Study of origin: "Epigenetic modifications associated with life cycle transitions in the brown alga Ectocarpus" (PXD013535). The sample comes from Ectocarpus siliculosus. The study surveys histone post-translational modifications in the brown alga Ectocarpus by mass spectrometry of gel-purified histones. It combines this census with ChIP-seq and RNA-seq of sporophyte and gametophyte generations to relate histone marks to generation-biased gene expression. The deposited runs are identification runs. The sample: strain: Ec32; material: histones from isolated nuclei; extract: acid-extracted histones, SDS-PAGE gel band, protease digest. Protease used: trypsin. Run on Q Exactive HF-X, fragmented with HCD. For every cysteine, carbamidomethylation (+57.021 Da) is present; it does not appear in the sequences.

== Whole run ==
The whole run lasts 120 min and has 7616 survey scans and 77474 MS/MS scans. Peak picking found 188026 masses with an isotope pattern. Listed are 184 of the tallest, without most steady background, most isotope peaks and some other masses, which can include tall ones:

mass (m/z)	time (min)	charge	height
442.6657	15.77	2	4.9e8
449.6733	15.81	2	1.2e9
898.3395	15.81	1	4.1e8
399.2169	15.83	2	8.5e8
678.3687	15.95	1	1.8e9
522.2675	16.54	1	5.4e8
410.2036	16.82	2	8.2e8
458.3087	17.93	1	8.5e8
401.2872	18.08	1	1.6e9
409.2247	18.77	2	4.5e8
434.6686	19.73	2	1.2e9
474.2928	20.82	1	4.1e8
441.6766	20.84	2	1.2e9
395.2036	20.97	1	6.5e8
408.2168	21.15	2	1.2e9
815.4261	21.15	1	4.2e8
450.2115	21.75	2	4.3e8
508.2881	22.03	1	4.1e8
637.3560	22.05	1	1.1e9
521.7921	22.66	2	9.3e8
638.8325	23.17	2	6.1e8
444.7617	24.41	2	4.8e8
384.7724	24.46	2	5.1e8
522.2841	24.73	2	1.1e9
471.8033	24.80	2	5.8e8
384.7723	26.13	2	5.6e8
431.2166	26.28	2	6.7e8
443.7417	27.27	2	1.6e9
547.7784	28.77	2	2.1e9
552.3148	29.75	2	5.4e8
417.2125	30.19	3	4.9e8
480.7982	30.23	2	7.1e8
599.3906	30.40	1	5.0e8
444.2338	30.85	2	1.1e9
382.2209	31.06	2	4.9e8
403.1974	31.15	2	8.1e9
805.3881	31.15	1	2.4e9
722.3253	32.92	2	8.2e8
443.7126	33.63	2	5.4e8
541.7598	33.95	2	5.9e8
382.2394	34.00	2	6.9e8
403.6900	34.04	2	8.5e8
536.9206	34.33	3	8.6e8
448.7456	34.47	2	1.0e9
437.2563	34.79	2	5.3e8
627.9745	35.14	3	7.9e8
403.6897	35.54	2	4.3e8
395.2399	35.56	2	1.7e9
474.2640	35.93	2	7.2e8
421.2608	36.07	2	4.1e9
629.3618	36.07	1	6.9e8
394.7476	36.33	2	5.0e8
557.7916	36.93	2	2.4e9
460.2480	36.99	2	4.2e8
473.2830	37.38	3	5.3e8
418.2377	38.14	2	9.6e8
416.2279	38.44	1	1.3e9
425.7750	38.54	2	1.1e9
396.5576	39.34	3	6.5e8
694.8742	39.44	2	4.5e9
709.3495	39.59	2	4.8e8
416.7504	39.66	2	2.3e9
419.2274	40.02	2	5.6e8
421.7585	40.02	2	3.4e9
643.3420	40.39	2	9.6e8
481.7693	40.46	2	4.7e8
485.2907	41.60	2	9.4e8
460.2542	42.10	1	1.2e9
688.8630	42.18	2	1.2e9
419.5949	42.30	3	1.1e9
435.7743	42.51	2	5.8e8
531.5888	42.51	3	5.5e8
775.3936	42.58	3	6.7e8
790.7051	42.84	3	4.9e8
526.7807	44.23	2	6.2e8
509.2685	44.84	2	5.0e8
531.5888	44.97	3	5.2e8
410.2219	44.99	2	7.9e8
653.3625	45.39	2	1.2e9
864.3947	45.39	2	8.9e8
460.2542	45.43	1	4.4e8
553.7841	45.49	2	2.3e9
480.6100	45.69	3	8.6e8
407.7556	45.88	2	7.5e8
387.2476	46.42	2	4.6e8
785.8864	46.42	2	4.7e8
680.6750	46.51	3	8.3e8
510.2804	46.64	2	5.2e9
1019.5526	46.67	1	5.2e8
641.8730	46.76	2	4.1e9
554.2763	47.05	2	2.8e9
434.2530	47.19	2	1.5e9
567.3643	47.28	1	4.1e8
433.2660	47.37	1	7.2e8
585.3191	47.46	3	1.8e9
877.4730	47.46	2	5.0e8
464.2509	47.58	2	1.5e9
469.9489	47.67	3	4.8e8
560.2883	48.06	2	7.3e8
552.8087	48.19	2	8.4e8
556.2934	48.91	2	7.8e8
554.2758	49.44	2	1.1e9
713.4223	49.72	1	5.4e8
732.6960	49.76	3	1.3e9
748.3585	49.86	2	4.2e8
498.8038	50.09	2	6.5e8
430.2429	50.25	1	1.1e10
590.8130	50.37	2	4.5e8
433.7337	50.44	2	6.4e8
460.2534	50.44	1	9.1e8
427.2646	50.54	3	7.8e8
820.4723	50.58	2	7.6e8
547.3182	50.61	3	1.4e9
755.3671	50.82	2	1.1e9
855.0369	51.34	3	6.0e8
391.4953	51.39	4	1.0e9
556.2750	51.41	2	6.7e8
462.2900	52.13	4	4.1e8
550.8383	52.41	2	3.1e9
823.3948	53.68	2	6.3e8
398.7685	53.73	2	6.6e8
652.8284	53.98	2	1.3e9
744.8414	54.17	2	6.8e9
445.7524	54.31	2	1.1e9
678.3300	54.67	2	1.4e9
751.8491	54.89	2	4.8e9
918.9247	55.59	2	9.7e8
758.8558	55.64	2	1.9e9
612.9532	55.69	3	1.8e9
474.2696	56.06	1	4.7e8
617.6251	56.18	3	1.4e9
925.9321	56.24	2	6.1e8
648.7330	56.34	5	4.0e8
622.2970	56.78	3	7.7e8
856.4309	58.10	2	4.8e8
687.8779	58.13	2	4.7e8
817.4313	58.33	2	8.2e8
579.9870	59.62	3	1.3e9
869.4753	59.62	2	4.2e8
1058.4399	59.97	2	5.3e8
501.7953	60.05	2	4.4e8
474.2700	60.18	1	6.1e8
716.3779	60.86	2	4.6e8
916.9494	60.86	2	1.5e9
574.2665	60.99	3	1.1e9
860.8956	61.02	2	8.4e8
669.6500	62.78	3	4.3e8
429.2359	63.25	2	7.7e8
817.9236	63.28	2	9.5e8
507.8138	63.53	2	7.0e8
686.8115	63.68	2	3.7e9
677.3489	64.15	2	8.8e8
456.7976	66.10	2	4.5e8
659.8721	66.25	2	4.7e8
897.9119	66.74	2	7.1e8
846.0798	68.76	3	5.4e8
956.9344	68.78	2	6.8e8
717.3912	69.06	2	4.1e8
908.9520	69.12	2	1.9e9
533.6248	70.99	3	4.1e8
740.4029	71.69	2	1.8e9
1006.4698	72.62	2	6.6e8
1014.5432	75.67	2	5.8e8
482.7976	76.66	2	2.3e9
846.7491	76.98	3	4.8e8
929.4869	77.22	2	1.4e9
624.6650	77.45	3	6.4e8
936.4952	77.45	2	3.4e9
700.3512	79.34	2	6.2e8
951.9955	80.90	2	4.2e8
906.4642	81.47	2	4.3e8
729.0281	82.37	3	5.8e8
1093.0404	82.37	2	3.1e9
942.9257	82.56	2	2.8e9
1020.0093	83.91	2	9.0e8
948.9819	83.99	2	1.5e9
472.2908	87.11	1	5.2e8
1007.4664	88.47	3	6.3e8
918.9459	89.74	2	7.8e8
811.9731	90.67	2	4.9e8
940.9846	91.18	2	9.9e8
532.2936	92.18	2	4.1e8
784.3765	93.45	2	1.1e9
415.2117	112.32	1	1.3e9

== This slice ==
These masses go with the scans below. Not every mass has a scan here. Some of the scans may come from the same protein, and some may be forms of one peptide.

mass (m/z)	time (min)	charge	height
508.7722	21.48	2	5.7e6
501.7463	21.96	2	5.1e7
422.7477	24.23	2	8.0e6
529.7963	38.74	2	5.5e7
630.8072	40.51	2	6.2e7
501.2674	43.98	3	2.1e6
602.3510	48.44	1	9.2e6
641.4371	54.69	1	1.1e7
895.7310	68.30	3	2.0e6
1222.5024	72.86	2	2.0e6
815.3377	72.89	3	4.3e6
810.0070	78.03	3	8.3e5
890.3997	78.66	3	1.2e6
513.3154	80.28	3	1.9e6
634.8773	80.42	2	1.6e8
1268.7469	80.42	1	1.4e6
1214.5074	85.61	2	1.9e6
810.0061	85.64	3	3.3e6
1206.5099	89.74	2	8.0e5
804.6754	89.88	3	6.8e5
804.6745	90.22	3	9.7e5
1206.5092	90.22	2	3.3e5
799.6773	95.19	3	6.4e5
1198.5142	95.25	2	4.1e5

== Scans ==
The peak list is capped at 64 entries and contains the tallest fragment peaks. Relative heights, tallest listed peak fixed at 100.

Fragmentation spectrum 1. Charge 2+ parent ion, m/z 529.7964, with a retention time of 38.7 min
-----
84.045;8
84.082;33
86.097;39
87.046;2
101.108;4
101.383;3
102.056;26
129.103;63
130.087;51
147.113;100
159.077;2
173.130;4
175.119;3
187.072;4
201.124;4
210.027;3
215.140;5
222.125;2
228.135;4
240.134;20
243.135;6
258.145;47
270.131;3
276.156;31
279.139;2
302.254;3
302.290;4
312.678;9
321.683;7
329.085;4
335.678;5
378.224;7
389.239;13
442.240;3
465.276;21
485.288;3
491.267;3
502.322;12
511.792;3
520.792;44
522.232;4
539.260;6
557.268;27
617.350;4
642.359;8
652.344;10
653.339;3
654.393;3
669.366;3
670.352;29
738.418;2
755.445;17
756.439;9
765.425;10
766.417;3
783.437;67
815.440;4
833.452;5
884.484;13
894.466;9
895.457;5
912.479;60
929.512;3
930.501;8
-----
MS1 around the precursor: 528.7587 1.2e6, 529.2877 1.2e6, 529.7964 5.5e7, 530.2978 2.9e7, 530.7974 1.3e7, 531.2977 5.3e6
Proposed peptides:
1. EGVRDILEK | 0.99
Explained peaks: 147.113: y1; 783.437: b7; 129.103: y1-H2O; 912.479: b8; 130.087: y1-NH3; 258.145: a3; 520.792: precursor-H2O^2; 86.097: imm(L/I); 84.082: imm(K-NH3); 276.156: y2; 670.352: b6; 557.268: b5; 102.056: a1; 465.276: y8^2; 755.445: y6-H2O; 884.484: a8; 389.239: y3; 502.322: y4; 765.425: b7-H2O; 652.344: b6-H2O; 894.466: b8-H2O; 84.045: imm(E-H2O); 642.359: a6; 378.224: y6-H2O^2; 539.260: b5-H2O; 243.135: int LE; 215.140: int LE-CO; 895.457: b8-NH3; 335.678: b6^2; 617.350: y5; 187.072: b2; 101.108: imm(K); 270.131: b5-H2O^2; 766.417: b7-NH3; 442.240: b4; 159.077: a2; 279.139: b5^2

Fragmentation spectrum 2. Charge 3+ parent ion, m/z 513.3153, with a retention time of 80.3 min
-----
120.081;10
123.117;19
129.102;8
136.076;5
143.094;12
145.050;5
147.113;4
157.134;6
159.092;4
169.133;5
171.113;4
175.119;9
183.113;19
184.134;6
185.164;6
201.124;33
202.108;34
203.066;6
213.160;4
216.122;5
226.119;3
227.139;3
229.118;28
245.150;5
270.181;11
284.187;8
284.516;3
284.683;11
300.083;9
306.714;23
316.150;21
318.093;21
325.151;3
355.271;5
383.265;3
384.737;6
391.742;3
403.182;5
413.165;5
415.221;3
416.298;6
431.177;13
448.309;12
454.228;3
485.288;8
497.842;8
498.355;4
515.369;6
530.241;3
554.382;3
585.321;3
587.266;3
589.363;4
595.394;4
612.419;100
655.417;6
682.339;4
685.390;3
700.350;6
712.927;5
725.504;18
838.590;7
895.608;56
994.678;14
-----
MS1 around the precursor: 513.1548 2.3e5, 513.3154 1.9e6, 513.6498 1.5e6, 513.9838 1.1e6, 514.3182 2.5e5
Proposed peptides:
1. LDSDLVGLIPVKLR | 0.99
Explained peaks: 612.419: y5; 895.608: y8; 201.124: a2; 229.118: b2; 306.714: y5^2; 318.093: int DSD; 316.150: b3; 725.504: y6; 994.678: y9; 431.177: b4; 448.309: y8^2; 270.181: int LVG; 175.119: y1; 300.083: int DSD-H2O; 497.842: y9^2; 838.590: y7; 655.417: y12^2; 185.164: int LV-CO; 203.066: int DS; 700.350: b7; 416.298: y3; 515.369: y4; 712.927: y13^2; 413.165: b4-H2O; 403.182: a4; 213.160: int LV; 682.339: b7-H2O; 171.113: int GL; 595.394: y5-NH3; 383.265: int LVGL; 415.221: int SDLV; 554.382: y10^2

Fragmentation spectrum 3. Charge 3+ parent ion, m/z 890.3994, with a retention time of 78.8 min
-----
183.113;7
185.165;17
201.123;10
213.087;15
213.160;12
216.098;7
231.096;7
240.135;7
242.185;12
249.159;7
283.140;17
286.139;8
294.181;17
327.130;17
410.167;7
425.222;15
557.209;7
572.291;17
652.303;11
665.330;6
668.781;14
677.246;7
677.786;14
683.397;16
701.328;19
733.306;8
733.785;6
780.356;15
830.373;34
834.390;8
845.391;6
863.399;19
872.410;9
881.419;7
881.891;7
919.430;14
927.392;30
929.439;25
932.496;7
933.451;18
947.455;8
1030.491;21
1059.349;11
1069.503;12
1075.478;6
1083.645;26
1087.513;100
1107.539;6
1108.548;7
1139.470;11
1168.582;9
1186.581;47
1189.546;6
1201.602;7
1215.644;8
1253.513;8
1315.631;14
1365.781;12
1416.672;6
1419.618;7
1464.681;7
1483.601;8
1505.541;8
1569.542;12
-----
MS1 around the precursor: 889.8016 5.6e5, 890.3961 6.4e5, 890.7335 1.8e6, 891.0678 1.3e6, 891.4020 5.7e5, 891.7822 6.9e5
Proposed peptides:
1. IKFM[Oxidation]EDM[Oxidation]PDNTEVGTVEEFMFK | 0.99
Explained peaks: 1087.513: y9; 1186.581: y10; 830.373: y6; 927.392: b7; 929.439: y7; 1030.491: y8; 863.399: b7-CH4SO; 701.328: y5; 294.181: y2; 327.130: int PDN; 572.291: y4; 213.087: int PD; 780.356: b6; 425.222: y3; 668.781: b11-H2O^2; 1315.631: y11; 677.786: b11^2; 1069.503: y9-H2O; 242.185: b2; 1139.470: b9; 201.123: int TV; 1168.582: y10-H2O; 286.139: int EVG; 733.306: b12-H2O^2; 1483.601: b12; 1253.513: b10; 216.098: int NT; 231.096: int TE; 183.113: int TV-H2O; 1416.672: y12; 733.785: b12-NH3^2; 665.330: b5; 1075.478: b9-CH4SO

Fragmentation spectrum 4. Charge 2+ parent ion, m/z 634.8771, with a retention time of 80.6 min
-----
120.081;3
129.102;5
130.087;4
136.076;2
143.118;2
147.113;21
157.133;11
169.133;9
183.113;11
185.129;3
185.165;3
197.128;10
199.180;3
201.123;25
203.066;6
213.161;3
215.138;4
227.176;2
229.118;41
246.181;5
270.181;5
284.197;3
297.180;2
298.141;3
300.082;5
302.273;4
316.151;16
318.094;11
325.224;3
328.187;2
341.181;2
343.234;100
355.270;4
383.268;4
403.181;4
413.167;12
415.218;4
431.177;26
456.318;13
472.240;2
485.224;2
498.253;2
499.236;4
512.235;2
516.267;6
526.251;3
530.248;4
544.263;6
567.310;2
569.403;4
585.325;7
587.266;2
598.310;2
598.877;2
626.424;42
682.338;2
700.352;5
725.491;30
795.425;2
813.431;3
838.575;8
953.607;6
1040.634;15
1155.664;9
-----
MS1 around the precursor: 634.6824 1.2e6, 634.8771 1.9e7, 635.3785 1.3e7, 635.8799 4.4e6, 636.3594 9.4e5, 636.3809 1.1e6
Compared with scan 2, the neutral mass is about 269.18 Da lighter. The peaks in common include that scan's b2, b3, b4 and b7. Shifted by that mass: scan 2's y3 to 147.113 (y1 here), y4 to 246.181 (y2 here), y5 to 343.234 (y3 here), y6 to 456.318 (y4 here), y7 to 569.403 (y5 here).
Proposed peptides:
1. LDSDLVGLIPVK | 0.99
Explained peaks: 343.234: y3; 626.424: y6; 229.118: b2; 725.491: y7; 431.177: b4; 201.123: a2; 147.113: y1; 316.151: b3; 1040.634: y10; 456.318: y4; 413.167: b4-H2O; 318.094: int DSD; 197.128: int PV; 1155.664: y11; 169.133: int PV-CO; 838.575: y8; 516.267: a5; 953.607: y9; 203.066: int DS; 544.263: b5; 270.181: int LVG; 700.352: b7; 246.181: y2; 129.102: y1-H2O; 300.082: int DSD-H2O; 415.218: int SDLV; 130.087: y1-NH3; 383.268: int LVGL; 403.181: a4; 569.403: y5; 325.224: y3-H2O; 298.141: b3-H2O; 213.161: int LV; 185.165: int LV-CO; 284.197: int GLI; 526.251: b5-H2O; 813.431: b8; 199.180: int LI-CO; 227.176: int LI; 682.338: b7-H2O; 328.187: int DLV; 795.425: b8-H2O

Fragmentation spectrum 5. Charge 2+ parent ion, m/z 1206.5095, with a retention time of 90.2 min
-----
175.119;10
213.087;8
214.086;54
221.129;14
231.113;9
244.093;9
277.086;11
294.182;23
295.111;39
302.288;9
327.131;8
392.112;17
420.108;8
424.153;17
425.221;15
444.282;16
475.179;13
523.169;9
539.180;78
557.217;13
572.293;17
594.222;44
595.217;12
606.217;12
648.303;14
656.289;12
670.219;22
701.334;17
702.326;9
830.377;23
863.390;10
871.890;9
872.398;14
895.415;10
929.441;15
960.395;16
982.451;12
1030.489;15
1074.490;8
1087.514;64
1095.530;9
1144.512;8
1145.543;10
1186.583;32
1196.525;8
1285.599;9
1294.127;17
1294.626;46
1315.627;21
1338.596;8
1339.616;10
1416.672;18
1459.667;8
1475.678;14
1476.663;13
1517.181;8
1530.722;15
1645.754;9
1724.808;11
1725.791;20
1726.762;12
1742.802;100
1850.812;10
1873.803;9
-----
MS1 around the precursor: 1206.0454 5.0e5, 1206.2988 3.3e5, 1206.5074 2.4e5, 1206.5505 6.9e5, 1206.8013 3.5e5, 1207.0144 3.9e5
Against scan 3, this peptide measures about 257.17 Da lighter. The peaks in common include that scan's y5, y6, y7, y8, y9, y10, y11 and y12. Moved by the same mass: scan 3's b7 to 670.219 (b5 here).
Proposed peptides:
1. FM[Oxidation]EDMPDNTEVGTVEEFMFK | 0.99
Explained peaks: 1742.802: y15; 539.180: b4; 1087.514: y9; 295.111: b2; 1186.583: y10; 294.182: y2; 830.377: y6; 670.219: b5; 1315.627: y11; 1416.672: y12; 701.334: y5; 424.153: b3; 392.112: int M[Oxidation]ED; 572.293: y4; 1030.489: y8; 929.441: y7; 425.221: y3; 1530.722: y13; 872.398: y15^2 isotope; 557.217: int PDNTE; 656.289: int PDNTEV; 277.086: int M[Oxidation]E; 863.390: y15-NH3^2; 231.113: b2-CH4SO; 1645.754: y14; 871.890: y15^2; 213.087: int PD; 327.131: int PDN

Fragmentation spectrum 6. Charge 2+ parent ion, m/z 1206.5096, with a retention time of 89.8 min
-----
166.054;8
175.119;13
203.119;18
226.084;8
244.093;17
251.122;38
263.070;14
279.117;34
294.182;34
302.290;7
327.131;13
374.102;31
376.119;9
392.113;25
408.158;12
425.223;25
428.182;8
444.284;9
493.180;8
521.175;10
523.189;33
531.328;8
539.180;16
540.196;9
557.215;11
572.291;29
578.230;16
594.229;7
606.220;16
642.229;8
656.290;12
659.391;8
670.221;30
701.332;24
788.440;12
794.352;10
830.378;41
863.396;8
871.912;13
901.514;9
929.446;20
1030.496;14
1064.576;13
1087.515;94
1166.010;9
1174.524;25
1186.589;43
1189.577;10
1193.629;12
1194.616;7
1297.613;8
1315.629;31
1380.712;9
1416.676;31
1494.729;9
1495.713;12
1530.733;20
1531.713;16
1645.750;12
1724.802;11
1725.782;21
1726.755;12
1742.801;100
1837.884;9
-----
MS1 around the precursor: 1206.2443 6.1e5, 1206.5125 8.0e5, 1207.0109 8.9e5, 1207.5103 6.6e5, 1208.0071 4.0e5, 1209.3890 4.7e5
Same precursor as scan 5 and at about the same time. A modification may sit on another residue here, which would move the fragments between the two sites. Recurring here: that scan's y8, y9, y10, y11, y12, y13, y14 and y15.
Proposed peptides:
1. FMEDM[Oxidation]PDNTEVGTVEEFMFK | 0.99
Explained peaks: 1742.801: y15; 1087.515: y9; 1186.589: y10; 830.378: y6; 251.122: a2; 279.117: b2; 294.182: y2; 523.189: b4; 1315.629: y11; 1416.676: y12; 374.102: int EDM[Oxidation]-H2O; 670.221: b5; 572.291: y4; 392.113: int EDM[Oxidation]; 425.223: y3; 701.332: y5; 1725.782: y15-NH3; 1530.733: y13; 929.446: y7; 606.220: b5-CH4SO; 263.070: int DM[Oxidation]; 1030.496: y8; 871.912: y15^2; 327.131: int PDN; 656.290: int PDNTEV; 1645.750: y14; 408.158: b3; 1724.802: y15-H2O; 376.119: int MED; 863.396: y15-NH3^2; 1297.613: y11-H2O; 428.182: int PDNT; 642.229: a5

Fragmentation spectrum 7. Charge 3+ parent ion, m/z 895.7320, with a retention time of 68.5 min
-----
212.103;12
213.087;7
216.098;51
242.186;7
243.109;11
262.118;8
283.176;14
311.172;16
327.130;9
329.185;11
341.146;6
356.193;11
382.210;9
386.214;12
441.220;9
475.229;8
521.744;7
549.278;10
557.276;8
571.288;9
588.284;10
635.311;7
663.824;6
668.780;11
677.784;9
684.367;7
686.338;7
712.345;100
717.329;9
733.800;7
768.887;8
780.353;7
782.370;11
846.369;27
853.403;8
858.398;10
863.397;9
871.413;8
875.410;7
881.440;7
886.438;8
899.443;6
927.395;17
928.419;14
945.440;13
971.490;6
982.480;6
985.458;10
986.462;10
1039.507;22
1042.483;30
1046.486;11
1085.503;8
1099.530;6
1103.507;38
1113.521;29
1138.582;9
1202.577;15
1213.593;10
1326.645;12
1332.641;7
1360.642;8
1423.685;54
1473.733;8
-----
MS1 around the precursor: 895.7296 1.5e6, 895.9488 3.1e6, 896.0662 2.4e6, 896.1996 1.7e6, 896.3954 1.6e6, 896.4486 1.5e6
Proposed peptides:
1. IKFM[Dioxidation]EDMPDNTEVGTVEEFM[Oxidation]FK | 0.45
2. IKFMEDM[Dioxidation]PDNTEVGTVEEFM[Oxidation]FK | 0.40
The fragments leave the site open.
Explained peaks for the leading candidate: 1103.507: y9; 846.369: y6; 1039.507: y9-CH4SO; 927.395: b7; 1202.577: y10; 928.419: y7-NH3; 945.440: y7; 1046.486: y8; 668.780: b11-H2O^2; 782.370: y6-CH4SO; 588.284: y4; 327.130: int PDN; 717.329: y5; 677.784: b11^2; 1138.582: y10-CH4SO; 441.220: y3; 1085.503: y9-H2O; 733.800: b12-NH3^2; 242.186: b2; 881.440: y7-CH4SO

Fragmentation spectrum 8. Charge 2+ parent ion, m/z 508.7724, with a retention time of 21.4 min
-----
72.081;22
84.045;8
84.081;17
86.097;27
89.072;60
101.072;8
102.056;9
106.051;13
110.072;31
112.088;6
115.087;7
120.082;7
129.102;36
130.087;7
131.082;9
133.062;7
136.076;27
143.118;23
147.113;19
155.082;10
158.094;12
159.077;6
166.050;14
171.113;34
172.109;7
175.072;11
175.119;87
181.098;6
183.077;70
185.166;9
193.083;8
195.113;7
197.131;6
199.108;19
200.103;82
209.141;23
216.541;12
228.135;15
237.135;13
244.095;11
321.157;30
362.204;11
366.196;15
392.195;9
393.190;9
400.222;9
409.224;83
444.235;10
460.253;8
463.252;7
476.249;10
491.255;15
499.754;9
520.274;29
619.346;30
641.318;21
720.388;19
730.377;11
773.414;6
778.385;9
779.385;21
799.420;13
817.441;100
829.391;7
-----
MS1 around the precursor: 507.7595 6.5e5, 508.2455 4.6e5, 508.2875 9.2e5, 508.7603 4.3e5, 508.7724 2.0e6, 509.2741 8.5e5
Proposed peptides:
1. AQPTVGTGTGK | 0.99
Explained peaks: 817.441: y9; 409.224: y9^2; 200.103: b2; 183.077: b2-NH3; 129.102: y1-H2O; 619.346: y7; 520.274: y6; 72.081: imm(V); 720.388: y8; 147.113: y1; 84.081: imm(K-NH3); 362.204: y4; 400.222: y9-H2O^2; 84.045: imm(Q-NH3); 101.072: imm(Q); 463.252: y5; 130.087: y1-NH3; 172.109: a2

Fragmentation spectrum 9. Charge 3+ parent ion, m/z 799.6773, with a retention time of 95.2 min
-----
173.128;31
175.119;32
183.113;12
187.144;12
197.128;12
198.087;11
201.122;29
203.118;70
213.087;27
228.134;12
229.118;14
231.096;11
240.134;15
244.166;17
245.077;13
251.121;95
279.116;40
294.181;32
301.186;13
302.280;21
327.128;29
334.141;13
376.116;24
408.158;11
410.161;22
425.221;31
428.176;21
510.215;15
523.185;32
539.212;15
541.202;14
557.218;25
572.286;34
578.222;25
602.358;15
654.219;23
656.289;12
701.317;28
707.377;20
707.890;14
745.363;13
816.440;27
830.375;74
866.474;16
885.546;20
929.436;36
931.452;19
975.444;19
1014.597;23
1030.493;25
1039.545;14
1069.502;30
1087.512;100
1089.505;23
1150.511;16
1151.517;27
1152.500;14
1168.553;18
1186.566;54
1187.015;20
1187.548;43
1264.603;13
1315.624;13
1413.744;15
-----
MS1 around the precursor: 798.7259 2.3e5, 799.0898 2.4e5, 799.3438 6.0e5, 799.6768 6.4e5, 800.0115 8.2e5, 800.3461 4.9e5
Proposed peptides:
1. FMEDMPDNTEVGTVEEFMFK isolated at M+1 | 0.99
Explained peaks: 1087.512: y9; 251.121: a2; 830.375: y6; 1186.566: y10; 279.116: b2; 929.436: y7; 572.286: y4; 294.181: y2; 523.185: b4; 173.128: int TV-CO; 425.221: y3; 1069.502: y9-H2O; 327.128: int PDN; 201.122: int TV; 213.087: int PD; 557.218: int PDNTE; 1030.493: y8; 376.116: int MED; 654.219: b5; 428.176: int PDNT; 1168.553: y10-H2O; 229.118: int EV; 245.077: int ED; 1315.624: y11; 183.113: int TV-H2O; 656.289: int PDNTEV; 408.158: b3; 231.096: int TE

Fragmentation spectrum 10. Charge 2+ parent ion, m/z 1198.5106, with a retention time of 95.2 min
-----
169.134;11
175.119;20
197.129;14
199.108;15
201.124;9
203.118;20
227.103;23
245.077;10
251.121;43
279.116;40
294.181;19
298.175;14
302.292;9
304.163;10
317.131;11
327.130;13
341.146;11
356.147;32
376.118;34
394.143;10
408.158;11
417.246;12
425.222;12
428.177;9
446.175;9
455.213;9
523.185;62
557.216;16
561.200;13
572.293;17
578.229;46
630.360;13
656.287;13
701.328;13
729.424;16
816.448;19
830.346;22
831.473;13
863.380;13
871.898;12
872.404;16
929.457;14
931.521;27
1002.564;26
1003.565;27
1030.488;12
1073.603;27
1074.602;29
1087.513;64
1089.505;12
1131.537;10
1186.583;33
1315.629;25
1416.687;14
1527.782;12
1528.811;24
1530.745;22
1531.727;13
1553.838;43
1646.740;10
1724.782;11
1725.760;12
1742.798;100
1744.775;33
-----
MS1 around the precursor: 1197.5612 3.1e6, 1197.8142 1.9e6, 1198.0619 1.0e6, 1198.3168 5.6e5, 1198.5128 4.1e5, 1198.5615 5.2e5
Against scan 5, this peptide measures about 16.00 Da lighter. Recurring here: that scan's y7, y8, y9, y10, y11, y12, y15 and y15^2. Shifted by that mass: scan 5's b2 to 279.116, b3 to 408.158, b4 to 523.185.
Proposed peptides:
1. FMEDMPDNTEVGTVEEFMFK | 0.99
Explained peaks: 1742.798: y15; 1087.513: y9; 523.185: b4; 251.121: a2; 279.116: b2; 376.118: int MED; 1186.583: y10; 1315.629: y11; 294.181: y2; 572.293: y4; 872.404: y15^2 isotope; 1416.687: y12; 929.457: y7; 863.380: y15-NH3^2; 701.328: y5; 327.130: int PDN; 656.287: int PDNTEV; 425.222: y3; 1030.488: y8; 871.898: y15^2; 1725.760: y15-NH3; 1724.782: y15-H2O; 408.158: b3; 245.077: int ED; 201.124: int TV; 428.177: int PDNT

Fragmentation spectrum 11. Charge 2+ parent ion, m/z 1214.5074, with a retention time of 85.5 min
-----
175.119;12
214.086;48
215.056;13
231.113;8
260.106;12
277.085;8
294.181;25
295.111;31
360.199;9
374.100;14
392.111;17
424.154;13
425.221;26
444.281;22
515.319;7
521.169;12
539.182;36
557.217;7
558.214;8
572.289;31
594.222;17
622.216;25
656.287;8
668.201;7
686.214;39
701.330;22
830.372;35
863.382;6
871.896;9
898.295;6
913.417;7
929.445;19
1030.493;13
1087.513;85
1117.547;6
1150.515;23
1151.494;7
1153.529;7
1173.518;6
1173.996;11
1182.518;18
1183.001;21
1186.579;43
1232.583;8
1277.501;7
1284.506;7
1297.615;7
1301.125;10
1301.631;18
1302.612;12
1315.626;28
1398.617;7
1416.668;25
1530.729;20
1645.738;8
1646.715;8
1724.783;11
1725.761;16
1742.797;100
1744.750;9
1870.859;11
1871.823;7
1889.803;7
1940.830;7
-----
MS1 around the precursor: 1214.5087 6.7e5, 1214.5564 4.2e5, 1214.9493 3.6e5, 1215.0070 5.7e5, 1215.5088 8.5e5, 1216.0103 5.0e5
Compared with scan 6, the neutral mass is about 16.00 Da heavier. Recurring here: that scan's y9, y10, y11, y12, y13, y14, y15 and y15^2. Shifted by that mass: that scan's b2 to 295.111, b3 to 424.154, b4 to 539.182, b5 to 686.214.
Proposed peptides:
1. FM[Oxidation]EDM[Oxidation]PDNTEVGTVEEFMFK | 0.99
Explained peaks: 1742.797: y15; 1087.513: y9; 1186.579: y10; 686.214: b5; 539.182: b4; 830.372: y6; 572.289: y4; 295.111: b2; 1315.626: y11; 425.221: y3; 1416.668: y12; 294.181: y2; 622.216: b5-CH4SO; 701.330: y5; 1530.729: y13; 929.445: y7; 392.111: int M[Oxidation]ED; 1725.761: y15-NH3; 374.100: int M[Oxidation]ED-H2O; 1030.493: y8; 424.154: b3; 521.169: b4-H2O; 1724.783: y15-H2O; 871.896: y15^2; 1645.738: y14; 656.287: int PDNTEV; 231.113: b2-CH4SO; 277.085: int M[Oxidation]E; 1871.823: y16-H2O; 1277.501: b11-CH4SO; 1297.615: y11-H2O; 557.217: int PDNTE; 668.201: b5-H2O; 898.295: b7; 863.382: y15-NH3^2

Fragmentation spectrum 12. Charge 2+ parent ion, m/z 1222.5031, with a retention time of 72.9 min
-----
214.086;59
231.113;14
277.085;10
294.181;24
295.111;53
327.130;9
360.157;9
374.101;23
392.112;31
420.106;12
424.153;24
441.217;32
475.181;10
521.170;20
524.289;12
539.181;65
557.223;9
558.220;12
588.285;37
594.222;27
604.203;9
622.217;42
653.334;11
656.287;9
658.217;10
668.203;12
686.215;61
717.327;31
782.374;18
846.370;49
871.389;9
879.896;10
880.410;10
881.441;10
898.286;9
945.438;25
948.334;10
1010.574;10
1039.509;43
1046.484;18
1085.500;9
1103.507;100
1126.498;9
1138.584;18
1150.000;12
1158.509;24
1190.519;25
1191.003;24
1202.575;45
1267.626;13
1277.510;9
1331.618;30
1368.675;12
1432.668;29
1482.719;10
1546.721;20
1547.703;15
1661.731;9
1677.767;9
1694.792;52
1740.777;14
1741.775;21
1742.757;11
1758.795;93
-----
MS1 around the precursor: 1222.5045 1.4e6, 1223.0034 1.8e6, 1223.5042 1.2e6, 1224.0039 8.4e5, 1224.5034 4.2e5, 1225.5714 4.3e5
Against scan 11, the neutral mass is about 15.99 Da heavier. Shared peaks include that scan's b5 and y2. Moved by the same mass: that scan's y3 to 441.217, y4 to 588.285, y5 to 717.327, y6 to 846.370, y7 to 945.438.
Proposed peptides:
1. FMEDM[Dioxidation]PDNTEVGTVEEFM[Oxidation]FK | 0.60
2. FM[Dioxidation]EDMPDNTEVGTVEEFM[Oxidation]FK | 0.30
The fragments leave the site open.
Explained peaks for the leading candidate: 1103.507: y9; 1758.795: y15; 686.215: b5; 295.111: int FM[Oxidation]; 1694.792: y15-CH4SO; 846.370: y6; 1202.575: y10; 1039.509: y9-CH4SO; 588.285: y4; 441.217: y3; 717.327: y5; 1331.618: y11; 1432.668: y12; 945.438: y7; 424.153: int EFM[Oxidation]; 294.181: y2; 1741.775: y15-NH3; 1546.721: y13; 1046.484: y8; 782.374: y6-CH4SO; 1138.584: y10-CH4SO; 1740.777: y15-H2O; 1267.626: y11-CH4SO; 524.289: y4-CH4SO; 1368.675: y12-CH4SO; 668.203: b5-H2O; 653.334: y5-CH4SO; 658.217: a5; 881.441: y7-CH4SO; 879.896: y15^2; 1482.719: y13-CH4SO; 327.130: int PDN; 656.287: int PDNTEV; 1661.731: y14; 557.223: int PDNTE; 871.389: y15-NH3^2; 1085.500: y9-H2O

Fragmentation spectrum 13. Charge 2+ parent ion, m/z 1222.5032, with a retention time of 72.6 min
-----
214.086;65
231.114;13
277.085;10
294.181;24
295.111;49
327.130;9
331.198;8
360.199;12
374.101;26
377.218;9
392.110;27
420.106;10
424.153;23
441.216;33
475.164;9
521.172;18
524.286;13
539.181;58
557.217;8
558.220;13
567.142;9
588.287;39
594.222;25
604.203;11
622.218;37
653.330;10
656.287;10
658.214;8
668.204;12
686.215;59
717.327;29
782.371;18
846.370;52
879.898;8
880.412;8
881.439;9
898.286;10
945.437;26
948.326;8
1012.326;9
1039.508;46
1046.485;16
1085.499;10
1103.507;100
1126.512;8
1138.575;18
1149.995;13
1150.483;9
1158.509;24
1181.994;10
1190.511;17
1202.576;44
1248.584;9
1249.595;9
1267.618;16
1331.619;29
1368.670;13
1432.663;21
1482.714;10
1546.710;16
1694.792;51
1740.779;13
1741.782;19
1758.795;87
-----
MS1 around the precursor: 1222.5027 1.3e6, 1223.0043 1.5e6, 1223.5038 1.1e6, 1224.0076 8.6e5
Against scan 11, the neutral mass is about 15.99 Da heavier. Shared peaks include that scan's b5 and y2. Shifted by that mass: scan 11's y3 to 441.216, y4 to 588.287, y5 to 717.327, y6 to 846.370, y7 to 945.437.
Proposed peptides:
1. FMEDM[Dioxidation]PDNTEVGTVEEFM[Oxidation]FK | 0.60
2. FM[Dioxidation]EDMPDNTEVGTVEEFM[Oxidation]FK | 0.25
The fragments leave the site open.
Explained peaks for the leading candidate: 1103.507: y9; 1758.795: y15; 686.215: b5; 846.370: y6; 1694.792: y15-CH4SO; 295.111: int FM[Oxidation]; 1039.508: y9-CH4SO; 1202.576: y10; 588.287: y4; 441.216: y3; 717.327: y5; 1331.619: y11; 945.437: y7; 294.181: y2; 424.153: int EFM[Oxidation]; 1432.663: y12; 1741.782: y15-H2O isotope; 1138.575: y10-CH4SO; 782.371: y6-CH4SO; 1267.618: y11-CH4SO; 1046.485: y8; 1546.710: y13; 524.286: y4-CH4SO; 1740.779: y15-H2O; 1368.670: y12-CH4SO; 668.204: b5-H2O; 1482.714: y13-CH4SO; 656.287: int PDNTEV; 653.330: y5-CH4SO; 1085.499: y9-H2O; 881.439: y7-CH4SO; 327.130: int PDN; 377.218: y3-CH4SO; 557.217: int PDNTE; 879.898: y15^2

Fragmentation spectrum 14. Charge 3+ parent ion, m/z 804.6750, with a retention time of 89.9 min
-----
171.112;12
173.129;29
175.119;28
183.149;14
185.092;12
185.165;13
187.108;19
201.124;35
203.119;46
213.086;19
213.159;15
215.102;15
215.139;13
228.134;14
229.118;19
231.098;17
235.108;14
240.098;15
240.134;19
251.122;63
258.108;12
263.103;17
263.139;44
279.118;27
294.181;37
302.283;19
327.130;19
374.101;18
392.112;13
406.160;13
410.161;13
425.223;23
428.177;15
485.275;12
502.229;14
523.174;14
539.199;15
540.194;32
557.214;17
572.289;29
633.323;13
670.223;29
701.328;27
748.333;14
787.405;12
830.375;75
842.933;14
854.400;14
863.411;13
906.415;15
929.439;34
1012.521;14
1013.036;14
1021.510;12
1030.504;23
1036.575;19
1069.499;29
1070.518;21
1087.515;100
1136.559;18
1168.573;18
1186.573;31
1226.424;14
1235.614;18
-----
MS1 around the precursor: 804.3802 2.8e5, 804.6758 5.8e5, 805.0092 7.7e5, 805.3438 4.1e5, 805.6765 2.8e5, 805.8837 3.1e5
Same neutral mass as scan 5, in a different charge state and at about the same time. A modification may sit on another residue here, which would move the fragments between the two sites. Shared peaks include scan 5's y3, y4, y5, y6, y7, y8, y9 and y10.
Proposed peptides:
1. FMEDM[Oxidation]PDNTEVGTVEEFMFK | 0.95
Explained peaks: 1087.515: y9; 830.375: y6; 251.122: a2; 294.181: y2; 929.439: y7; 1186.573: y10; 572.289: y4; 670.223: b5; 1069.499: y9-H2O; 701.328: y5; 279.118: b2; 1030.504: y8; 425.223: y3; 327.130: int PDN; 1168.573: y10-H2O; 374.101: int EDM[Oxidation]-H2O; 428.177: int PDNT; 1226.424: b10; 392.112: int EDM[Oxidation]; 406.160: int EEF

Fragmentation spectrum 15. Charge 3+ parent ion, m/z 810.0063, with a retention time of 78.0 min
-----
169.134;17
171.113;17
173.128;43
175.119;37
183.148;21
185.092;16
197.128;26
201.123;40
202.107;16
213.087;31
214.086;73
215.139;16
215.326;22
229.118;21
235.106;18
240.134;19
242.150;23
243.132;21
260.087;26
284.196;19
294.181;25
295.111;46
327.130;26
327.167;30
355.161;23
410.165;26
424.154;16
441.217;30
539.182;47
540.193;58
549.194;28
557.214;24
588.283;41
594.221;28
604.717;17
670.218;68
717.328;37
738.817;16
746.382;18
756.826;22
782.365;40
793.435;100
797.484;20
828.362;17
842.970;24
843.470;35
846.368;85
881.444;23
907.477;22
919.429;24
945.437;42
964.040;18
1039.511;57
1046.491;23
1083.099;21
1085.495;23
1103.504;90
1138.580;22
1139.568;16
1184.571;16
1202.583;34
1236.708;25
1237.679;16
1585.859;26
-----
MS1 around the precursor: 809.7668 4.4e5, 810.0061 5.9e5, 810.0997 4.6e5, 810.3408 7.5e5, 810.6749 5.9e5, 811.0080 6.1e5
The same neutral mass as scan 11, in a different charge state, but 7 min earlier. A modification may sit on another residue here, which would move the fragments between the two sites. The peaks in common include scan 11's b2, b3, b4 and y2.
Proposed peptides:
1. FM[Oxidation]EDMPDNTEVGTVEEFM[Oxidation]FK | 0.99
Explained peaks: 1103.504: y9; 846.368: y6; 670.218: b5; 1039.511: y9-CH4SO; 539.182: b4; 295.111: b2; 945.437: y7; 588.283: y4; 717.328: y5; 1202.583: y10; 441.217: y3; 327.130: int PDN; 294.181: y2; 881.444: y7-CH4SO; 1085.495: y9-H2O; 1046.491: y8; 1138.580: y10-CH4SO; 828.362: y6-H2O; 1184.571: y10-H2O; 424.154: b3

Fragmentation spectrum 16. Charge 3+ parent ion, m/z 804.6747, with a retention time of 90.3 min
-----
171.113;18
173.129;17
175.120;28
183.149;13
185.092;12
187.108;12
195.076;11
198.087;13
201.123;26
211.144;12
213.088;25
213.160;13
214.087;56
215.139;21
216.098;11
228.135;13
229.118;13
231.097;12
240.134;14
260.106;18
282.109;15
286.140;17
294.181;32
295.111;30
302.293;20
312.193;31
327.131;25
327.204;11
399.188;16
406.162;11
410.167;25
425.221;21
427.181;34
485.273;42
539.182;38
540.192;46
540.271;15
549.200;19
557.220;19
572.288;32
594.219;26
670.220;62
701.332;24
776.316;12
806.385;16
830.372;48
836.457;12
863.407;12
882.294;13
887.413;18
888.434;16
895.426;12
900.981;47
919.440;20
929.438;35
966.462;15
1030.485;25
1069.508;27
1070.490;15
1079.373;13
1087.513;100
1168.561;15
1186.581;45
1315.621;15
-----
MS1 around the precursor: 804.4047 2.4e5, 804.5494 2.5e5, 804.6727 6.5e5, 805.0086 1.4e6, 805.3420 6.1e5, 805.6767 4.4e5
The same precursor as scan 14 and at about the same time. A modification may sit on another residue here, which would move the fragments between the two sites. The peaks in common include scan 14's y3, y4, y5, y6, y7, y8, y9 and y10.
Proposed peptides:
1. FM[Oxidation]EDMPDNTEVGTVEEFMFK | 0.99
Explained peaks: 1087.513: y9; 670.220: b5; 830.372: y6; 1186.581: y10; 539.182: b4; 929.438: y7; 572.288: y4; 294.181: y2; 295.111: b2; 1069.508: y9-H2O; 327.131: int PDN; 1030.485: y8; 701.332: y5; 425.221: y3; 557.220: int PDNTE; 286.140: int EVG; 1168.561: y10-H2O; 1315.621: y11; 1070.490: y9-NH3; 1079.373: b9-H2O; 882.294: b7; 406.162: int EEF

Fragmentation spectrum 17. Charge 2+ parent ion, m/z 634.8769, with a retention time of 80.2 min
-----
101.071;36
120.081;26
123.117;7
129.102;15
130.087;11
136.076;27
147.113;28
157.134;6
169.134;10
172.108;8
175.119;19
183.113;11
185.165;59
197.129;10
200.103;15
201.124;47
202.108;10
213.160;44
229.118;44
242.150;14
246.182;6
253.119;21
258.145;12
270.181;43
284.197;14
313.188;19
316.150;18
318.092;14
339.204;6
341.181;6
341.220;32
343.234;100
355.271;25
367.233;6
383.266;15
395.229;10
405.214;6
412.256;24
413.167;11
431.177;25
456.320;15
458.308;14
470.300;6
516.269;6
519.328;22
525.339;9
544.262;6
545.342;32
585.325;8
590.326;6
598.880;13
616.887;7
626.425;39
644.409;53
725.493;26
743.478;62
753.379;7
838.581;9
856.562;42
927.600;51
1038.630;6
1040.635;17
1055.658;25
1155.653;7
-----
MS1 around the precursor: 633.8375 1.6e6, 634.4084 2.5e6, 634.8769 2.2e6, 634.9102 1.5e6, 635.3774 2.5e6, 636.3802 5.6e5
Same precursor as scan 4 and at about the same time. Shared peaks include scan 4's y2, y3, y4, y6, y7, y8, y10 and y11.
Proposed peptides:
1. LDSDLVGLIPVK | 0.99
Explained peaks: 343.234: y3; 201.124: a2; 229.118: b2; 270.181: int LVG; 626.425: y6; 147.113: y1; 725.493: y7; 431.177: b4; 316.150: b3; 1040.635: y10; 129.102: y1-H2O; 456.320: y4; 383.266: int LVGL; 284.197: int GLI; 318.092: int DSD; 413.167: b4-H2O; 130.087: y1-NH3; 838.581: y8; 1155.653: y11; 516.269: a5; 246.182: y2; 544.262: b5
Likely also present: VLQALVVSGLLR, 2+, precursor 634.41. Ions: 175.119: y1; 213.160: b2; 341.220: b3; 412.256: b4; 458.308: y4; 525.339: b5; 545.342: y5; 644.409: y6; 743.478: y7; 856.562: y8; 927.600: y9; 1055.658: y10

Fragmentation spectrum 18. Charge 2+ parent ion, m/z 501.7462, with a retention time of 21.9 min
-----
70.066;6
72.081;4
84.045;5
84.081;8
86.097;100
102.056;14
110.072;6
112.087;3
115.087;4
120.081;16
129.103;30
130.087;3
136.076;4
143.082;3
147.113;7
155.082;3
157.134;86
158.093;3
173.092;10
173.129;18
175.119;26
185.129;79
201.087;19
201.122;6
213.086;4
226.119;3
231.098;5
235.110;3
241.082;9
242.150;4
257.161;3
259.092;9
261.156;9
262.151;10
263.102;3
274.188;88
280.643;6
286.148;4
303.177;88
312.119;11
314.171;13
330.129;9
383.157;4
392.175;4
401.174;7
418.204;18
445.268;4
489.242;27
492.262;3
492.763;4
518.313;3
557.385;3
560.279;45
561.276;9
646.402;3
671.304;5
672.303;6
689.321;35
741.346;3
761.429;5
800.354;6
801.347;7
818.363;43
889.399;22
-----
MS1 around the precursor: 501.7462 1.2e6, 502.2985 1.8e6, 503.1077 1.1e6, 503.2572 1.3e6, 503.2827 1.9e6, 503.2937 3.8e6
Proposed peptides:
1. LAEEAADQR | 0.99
Explained peaks: 86.097: imm(L/I); 303.177: y2; 157.134: a2; 185.129: b2; 560.279: y5; 818.363: y7; 689.321: y6; 489.242: y4; 175.119: y1; 889.399: y8; 201.087: int AE; 418.204: y3; 102.056: imm(E); 314.171: b3; 312.119: int AEE-H2O; 173.092: int AE-CO; 330.129: int AEE; 259.092: int EE; 241.082: int EE-H2O; 401.174: y3-NH3; 800.354: y7-H2O; 280.643: y5^2; 231.098: int EE-CO; 84.045: imm(E-H2O); 671.304: y6-H2O; 115.087: int AA-CO; 286.148: y2-NH3; 143.082: int AA; 158.093: y1-NH3; 112.087: imm(R-NH3)

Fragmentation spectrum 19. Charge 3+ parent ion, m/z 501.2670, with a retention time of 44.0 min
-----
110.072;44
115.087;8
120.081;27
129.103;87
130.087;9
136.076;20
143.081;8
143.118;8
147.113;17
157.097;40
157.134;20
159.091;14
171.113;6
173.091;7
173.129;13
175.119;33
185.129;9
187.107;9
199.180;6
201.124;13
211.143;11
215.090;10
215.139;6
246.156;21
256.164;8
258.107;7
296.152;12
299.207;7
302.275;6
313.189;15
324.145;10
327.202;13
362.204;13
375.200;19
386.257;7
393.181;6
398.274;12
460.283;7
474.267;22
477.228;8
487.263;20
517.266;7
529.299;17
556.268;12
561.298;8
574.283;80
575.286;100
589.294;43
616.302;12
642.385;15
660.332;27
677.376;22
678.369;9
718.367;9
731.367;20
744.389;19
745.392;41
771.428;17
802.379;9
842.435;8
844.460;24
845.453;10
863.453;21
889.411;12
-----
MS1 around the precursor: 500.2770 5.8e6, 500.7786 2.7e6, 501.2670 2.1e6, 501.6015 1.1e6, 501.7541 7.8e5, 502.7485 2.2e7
Proposed peptides:
1. KLSEALEAADVEAR | 0.99
Explained peaks: 589.294: y5; 175.119: y1; 660.332: y6; 474.267: y4; 246.156: y2; 731.367: y7; 375.200: y3; 529.299: b5; 771.428: b7; 642.385: b6

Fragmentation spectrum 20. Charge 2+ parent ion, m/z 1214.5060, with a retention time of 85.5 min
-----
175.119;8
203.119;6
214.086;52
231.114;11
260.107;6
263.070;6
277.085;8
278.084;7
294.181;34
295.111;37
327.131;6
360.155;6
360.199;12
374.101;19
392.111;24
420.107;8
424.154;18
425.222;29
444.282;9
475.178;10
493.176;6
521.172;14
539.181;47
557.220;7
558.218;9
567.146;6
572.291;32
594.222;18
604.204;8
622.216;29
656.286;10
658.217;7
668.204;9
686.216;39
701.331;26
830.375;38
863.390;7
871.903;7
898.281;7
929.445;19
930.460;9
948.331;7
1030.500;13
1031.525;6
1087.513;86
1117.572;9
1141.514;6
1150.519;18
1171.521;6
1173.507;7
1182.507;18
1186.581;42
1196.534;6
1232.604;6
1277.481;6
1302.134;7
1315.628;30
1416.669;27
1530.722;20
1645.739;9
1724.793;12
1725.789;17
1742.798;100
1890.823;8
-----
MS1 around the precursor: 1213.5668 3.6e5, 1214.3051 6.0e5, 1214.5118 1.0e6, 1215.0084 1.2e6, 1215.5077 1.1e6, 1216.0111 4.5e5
Same neutral mass as scan 15, at another charge, but 7 min later. A modification may sit on another residue here, which would move the fragments between the two sites. Shared peaks include that scan's b2, b3, b4 and y2.
Proposed peptides:
1. FM[Oxidation]EDM[Oxidation]PDNTEVGTVEEFMFK | 0.99
Explained peaks: 1742.798: y15; 1087.513: y9; 539.181: b4; 1186.581: y10; 686.216: b5; 830.375: y6; 295.111: b2; 294.181: y2; 572.291: y4; 1315.628: y11; 622.216: b5-CH4SO; 425.222: y3; 1416.669: y12; 701.331: y5; 392.111: int M[Oxidation]ED; 1530.722: y13; 374.101: int M[Oxidation]ED-H2O; 929.445: y7; 424.154: b3; 1182.507: precursor-CH4SO^2; 1725.789: y15-H2O isotope; 521.172: b4-H2O; 1030.500: y8; 1724.793: y15-H2O; 231.114: b2-CH4SO; 656.286: int PDNTEV; 668.204: b5-H2O; 1645.739: y14; 277.085: int M[Oxidation]E; 557.220: int PDNTE; 871.903: y15^2; 863.390: y15-NH3^2; 327.131: int PDN; 263.070: int DM[Oxidation]; 360.155: b3-CH4SO

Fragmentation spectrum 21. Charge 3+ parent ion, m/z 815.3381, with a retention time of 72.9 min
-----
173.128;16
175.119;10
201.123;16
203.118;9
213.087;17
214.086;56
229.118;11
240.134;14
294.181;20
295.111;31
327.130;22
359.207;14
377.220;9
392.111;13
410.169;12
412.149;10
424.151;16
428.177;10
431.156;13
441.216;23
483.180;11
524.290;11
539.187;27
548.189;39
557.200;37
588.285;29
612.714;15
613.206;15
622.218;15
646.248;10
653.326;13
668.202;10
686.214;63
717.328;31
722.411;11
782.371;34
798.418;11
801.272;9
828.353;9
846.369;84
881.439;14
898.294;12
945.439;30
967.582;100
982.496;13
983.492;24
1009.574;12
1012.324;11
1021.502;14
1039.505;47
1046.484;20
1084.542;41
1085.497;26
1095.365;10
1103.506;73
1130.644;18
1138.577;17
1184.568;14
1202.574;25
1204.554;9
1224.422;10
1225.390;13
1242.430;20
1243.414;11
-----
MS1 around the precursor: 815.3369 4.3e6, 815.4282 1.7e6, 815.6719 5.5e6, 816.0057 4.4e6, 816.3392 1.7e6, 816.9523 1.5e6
Proposed peptides:
1. FM[Dioxidation]EDMPDNTEVGTVEEFM[Oxidation]FK | 0.45
2. FMEDM[Dioxidation]PDNTEVGTVEEFM[Oxidation]FK | 0.45
The fragments leave the site open.
Explained peaks for the leading candidate: 846.369: y6; 1103.506: y9; 686.214: b5; 1039.505: y9-CH4SO; 782.371: y6-CH4SO; 717.328: y5; 945.439: y7; 588.285: y4; 1085.497: y9-H2O; 1202.574: y10; 441.216: y3; 327.130: int PDN; 1242.430: b10; 294.181: y2; 1046.484: y8; 1138.577: y10-CH4SO; 424.151: int EFM[Oxidation]; 1184.568: y10-H2O; 881.439: y7-CH4SO; 653.326: y5-CH4SO; 1225.390: b10-NH3; 898.294: b7; 524.290: y4-CH4SO; 1095.365: b9-H2O; 428.177: int PDNT; 412.149: a3; 1224.422: b10-H2O; 668.202: b5-H2O; 828.353: y6-H2O; 377.220: y3-CH4SO

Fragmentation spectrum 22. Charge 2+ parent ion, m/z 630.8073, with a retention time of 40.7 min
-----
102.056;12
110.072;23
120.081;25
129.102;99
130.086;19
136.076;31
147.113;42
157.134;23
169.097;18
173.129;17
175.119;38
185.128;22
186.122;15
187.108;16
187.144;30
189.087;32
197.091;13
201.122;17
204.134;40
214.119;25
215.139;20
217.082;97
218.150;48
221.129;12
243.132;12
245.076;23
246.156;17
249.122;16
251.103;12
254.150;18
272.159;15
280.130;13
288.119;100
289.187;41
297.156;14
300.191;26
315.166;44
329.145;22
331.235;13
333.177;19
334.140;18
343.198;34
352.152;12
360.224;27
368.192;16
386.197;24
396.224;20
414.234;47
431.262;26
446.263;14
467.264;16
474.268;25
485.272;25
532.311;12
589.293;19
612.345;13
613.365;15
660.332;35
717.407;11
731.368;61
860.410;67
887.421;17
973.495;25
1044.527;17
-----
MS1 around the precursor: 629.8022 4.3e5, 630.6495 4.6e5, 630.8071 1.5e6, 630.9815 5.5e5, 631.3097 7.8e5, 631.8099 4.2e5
Relative to scan 19, the neutral mass is about 241.18 Da lighter. Shared peaks include that scan's y1, y2, y4, y5, y6 and y7. Shifted by that mass: that scan's b5 to 288.119 (b3 here).
Proposed peptides:
1. SEALEAADVEAR | 0.99
Explained peaks: 288.119: b3; 217.082: b2; 860.410: y8; 731.368: y7; 175.119: y1; 660.332: y6; 189.087: a2; 973.495: y9; 474.268: y4; 589.293: y5; 246.156: y2; 1044.527: y10; 102.056: imm(E)

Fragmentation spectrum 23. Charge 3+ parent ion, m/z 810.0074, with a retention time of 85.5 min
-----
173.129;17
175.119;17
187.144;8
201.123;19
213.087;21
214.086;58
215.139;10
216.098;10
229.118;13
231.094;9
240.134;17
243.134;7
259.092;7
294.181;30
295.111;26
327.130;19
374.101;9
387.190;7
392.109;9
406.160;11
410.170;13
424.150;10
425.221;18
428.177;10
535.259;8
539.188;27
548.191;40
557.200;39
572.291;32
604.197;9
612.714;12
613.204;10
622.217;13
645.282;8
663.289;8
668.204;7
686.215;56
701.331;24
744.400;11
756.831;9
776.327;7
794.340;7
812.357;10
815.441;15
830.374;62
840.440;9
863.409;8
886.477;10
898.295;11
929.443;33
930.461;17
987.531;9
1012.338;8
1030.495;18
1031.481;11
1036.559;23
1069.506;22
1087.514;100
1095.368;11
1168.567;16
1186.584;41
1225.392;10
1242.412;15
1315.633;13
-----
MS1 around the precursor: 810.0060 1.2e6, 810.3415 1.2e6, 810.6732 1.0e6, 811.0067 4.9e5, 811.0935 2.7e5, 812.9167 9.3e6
The same neutral mass as scan 11, at another charge and at about the same time. Recurring here: that scan's y4, y5, y6, y7, y8, y9, y10 and y11.
Proposed peptides:
1. FM[Oxidation]EDM[Oxidation]PDNTEVGTVEEFMFK | 0.99
Explained peaks: 1087.514: y9; 830.374: y6; 686.215: b5; 1186.584: y10; 929.443: y7; 572.291: y4; 294.181: y2; 295.111: b2; 701.331: y5; 1069.506: y9-H2O; 213.087: int PD; 327.130: int PDN; 201.123: int TV; 425.221: y3; 1030.495: y8; 173.129: int TV-CO; 1168.567: y10-H2O; 229.118: int EV; 622.217: b5-CH4SO; 1315.633: y11; 1095.368: b9-H2O; 406.160: int EEF; 898.295: b7; 216.098: int NT; 424.150: b3; 1225.392: b10-NH3; 812.357: y6-H2O; 428.177: int PDNT; 392.109: int M[Oxidation]ED; 374.101: int M[Oxidation]ED-H2O; 535.259: y9-H2O^2; 1012.338: b8; 668.204: b5-H2O; 387.190: int TEVG; 259.092: int EE

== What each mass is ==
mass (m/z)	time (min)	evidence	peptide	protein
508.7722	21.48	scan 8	AQPTVGTGTGK	cbbX
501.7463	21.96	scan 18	LAEEAADQR	cbbX
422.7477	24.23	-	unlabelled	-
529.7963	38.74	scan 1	EGVRDILEK	cbbX
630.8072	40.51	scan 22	SEALEAADVEAR	cbbX
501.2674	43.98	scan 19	KLSEALEAADVEAR	cbbX
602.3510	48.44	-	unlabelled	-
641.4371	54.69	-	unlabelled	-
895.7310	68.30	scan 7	IKFM[Dioxidation]EDMPDNTEVGTVEEFM[Oxidation]FK (site uncertain)	cbbX
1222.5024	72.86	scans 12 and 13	FMEDM[Dioxidation]PDNTEVGTVEEFM[Oxidation]FK (site uncertain)	cbbX
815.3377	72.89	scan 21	FM[Dioxidation]EDMPDNTEVGTVEEFM[Oxidation]FK (site uncertain)	cbbX
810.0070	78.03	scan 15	FM[Oxidation]EDMPDNTEVGTVEEFM[Oxidation]FK	cbbX
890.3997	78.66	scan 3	IKFM[Oxidation]EDM[Oxidation]PDNTEVGTVEEFMFK	cbbX
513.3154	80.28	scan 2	LDSDLVGLIPVKLR	cbbX
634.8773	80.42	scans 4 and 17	LDSDLVGLIPVK	cbbX
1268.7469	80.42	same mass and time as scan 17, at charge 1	LDSDLVGLIPVK	cbbX
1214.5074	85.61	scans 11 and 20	FM[Oxidation]EDM[Oxidation]PDNTEVGTVEEFMFK	cbbX
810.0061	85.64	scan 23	FM[Oxidation]EDM[Oxidation]PDNTEVGTVEEFMFK	cbbX
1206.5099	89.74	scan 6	FMEDM[Oxidation]PDNTEVGTVEEFMFK	cbbX
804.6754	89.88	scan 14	FMEDM[Oxidation]PDNTEVGTVEEFMFK	cbbX
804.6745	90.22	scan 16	FM[Oxidation]EDMPDNTEVGTVEEFMFK	cbbX
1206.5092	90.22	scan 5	FM[Oxidation]EDMPDNTEVGTVEEFMFK	cbbX
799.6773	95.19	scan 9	FMEDMPDNTEVGTVEEFMFK isolated at M+1	cbbX
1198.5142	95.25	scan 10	FMEDMPDNTEVGTVEEFMFK	cbbX

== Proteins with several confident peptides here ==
- Scans 1, 2, 3, 4, 5, 6, 7, 8, 9, 10, 11, 12, 13, 14, 15, 16, 17, 18, 19, 20, 21, 22 and 23: 9 peptides of CbbX protein (cbbX, D8LPQ0). These scans cover residues 41-51, 71-93 and 108-152 of its 424 residues.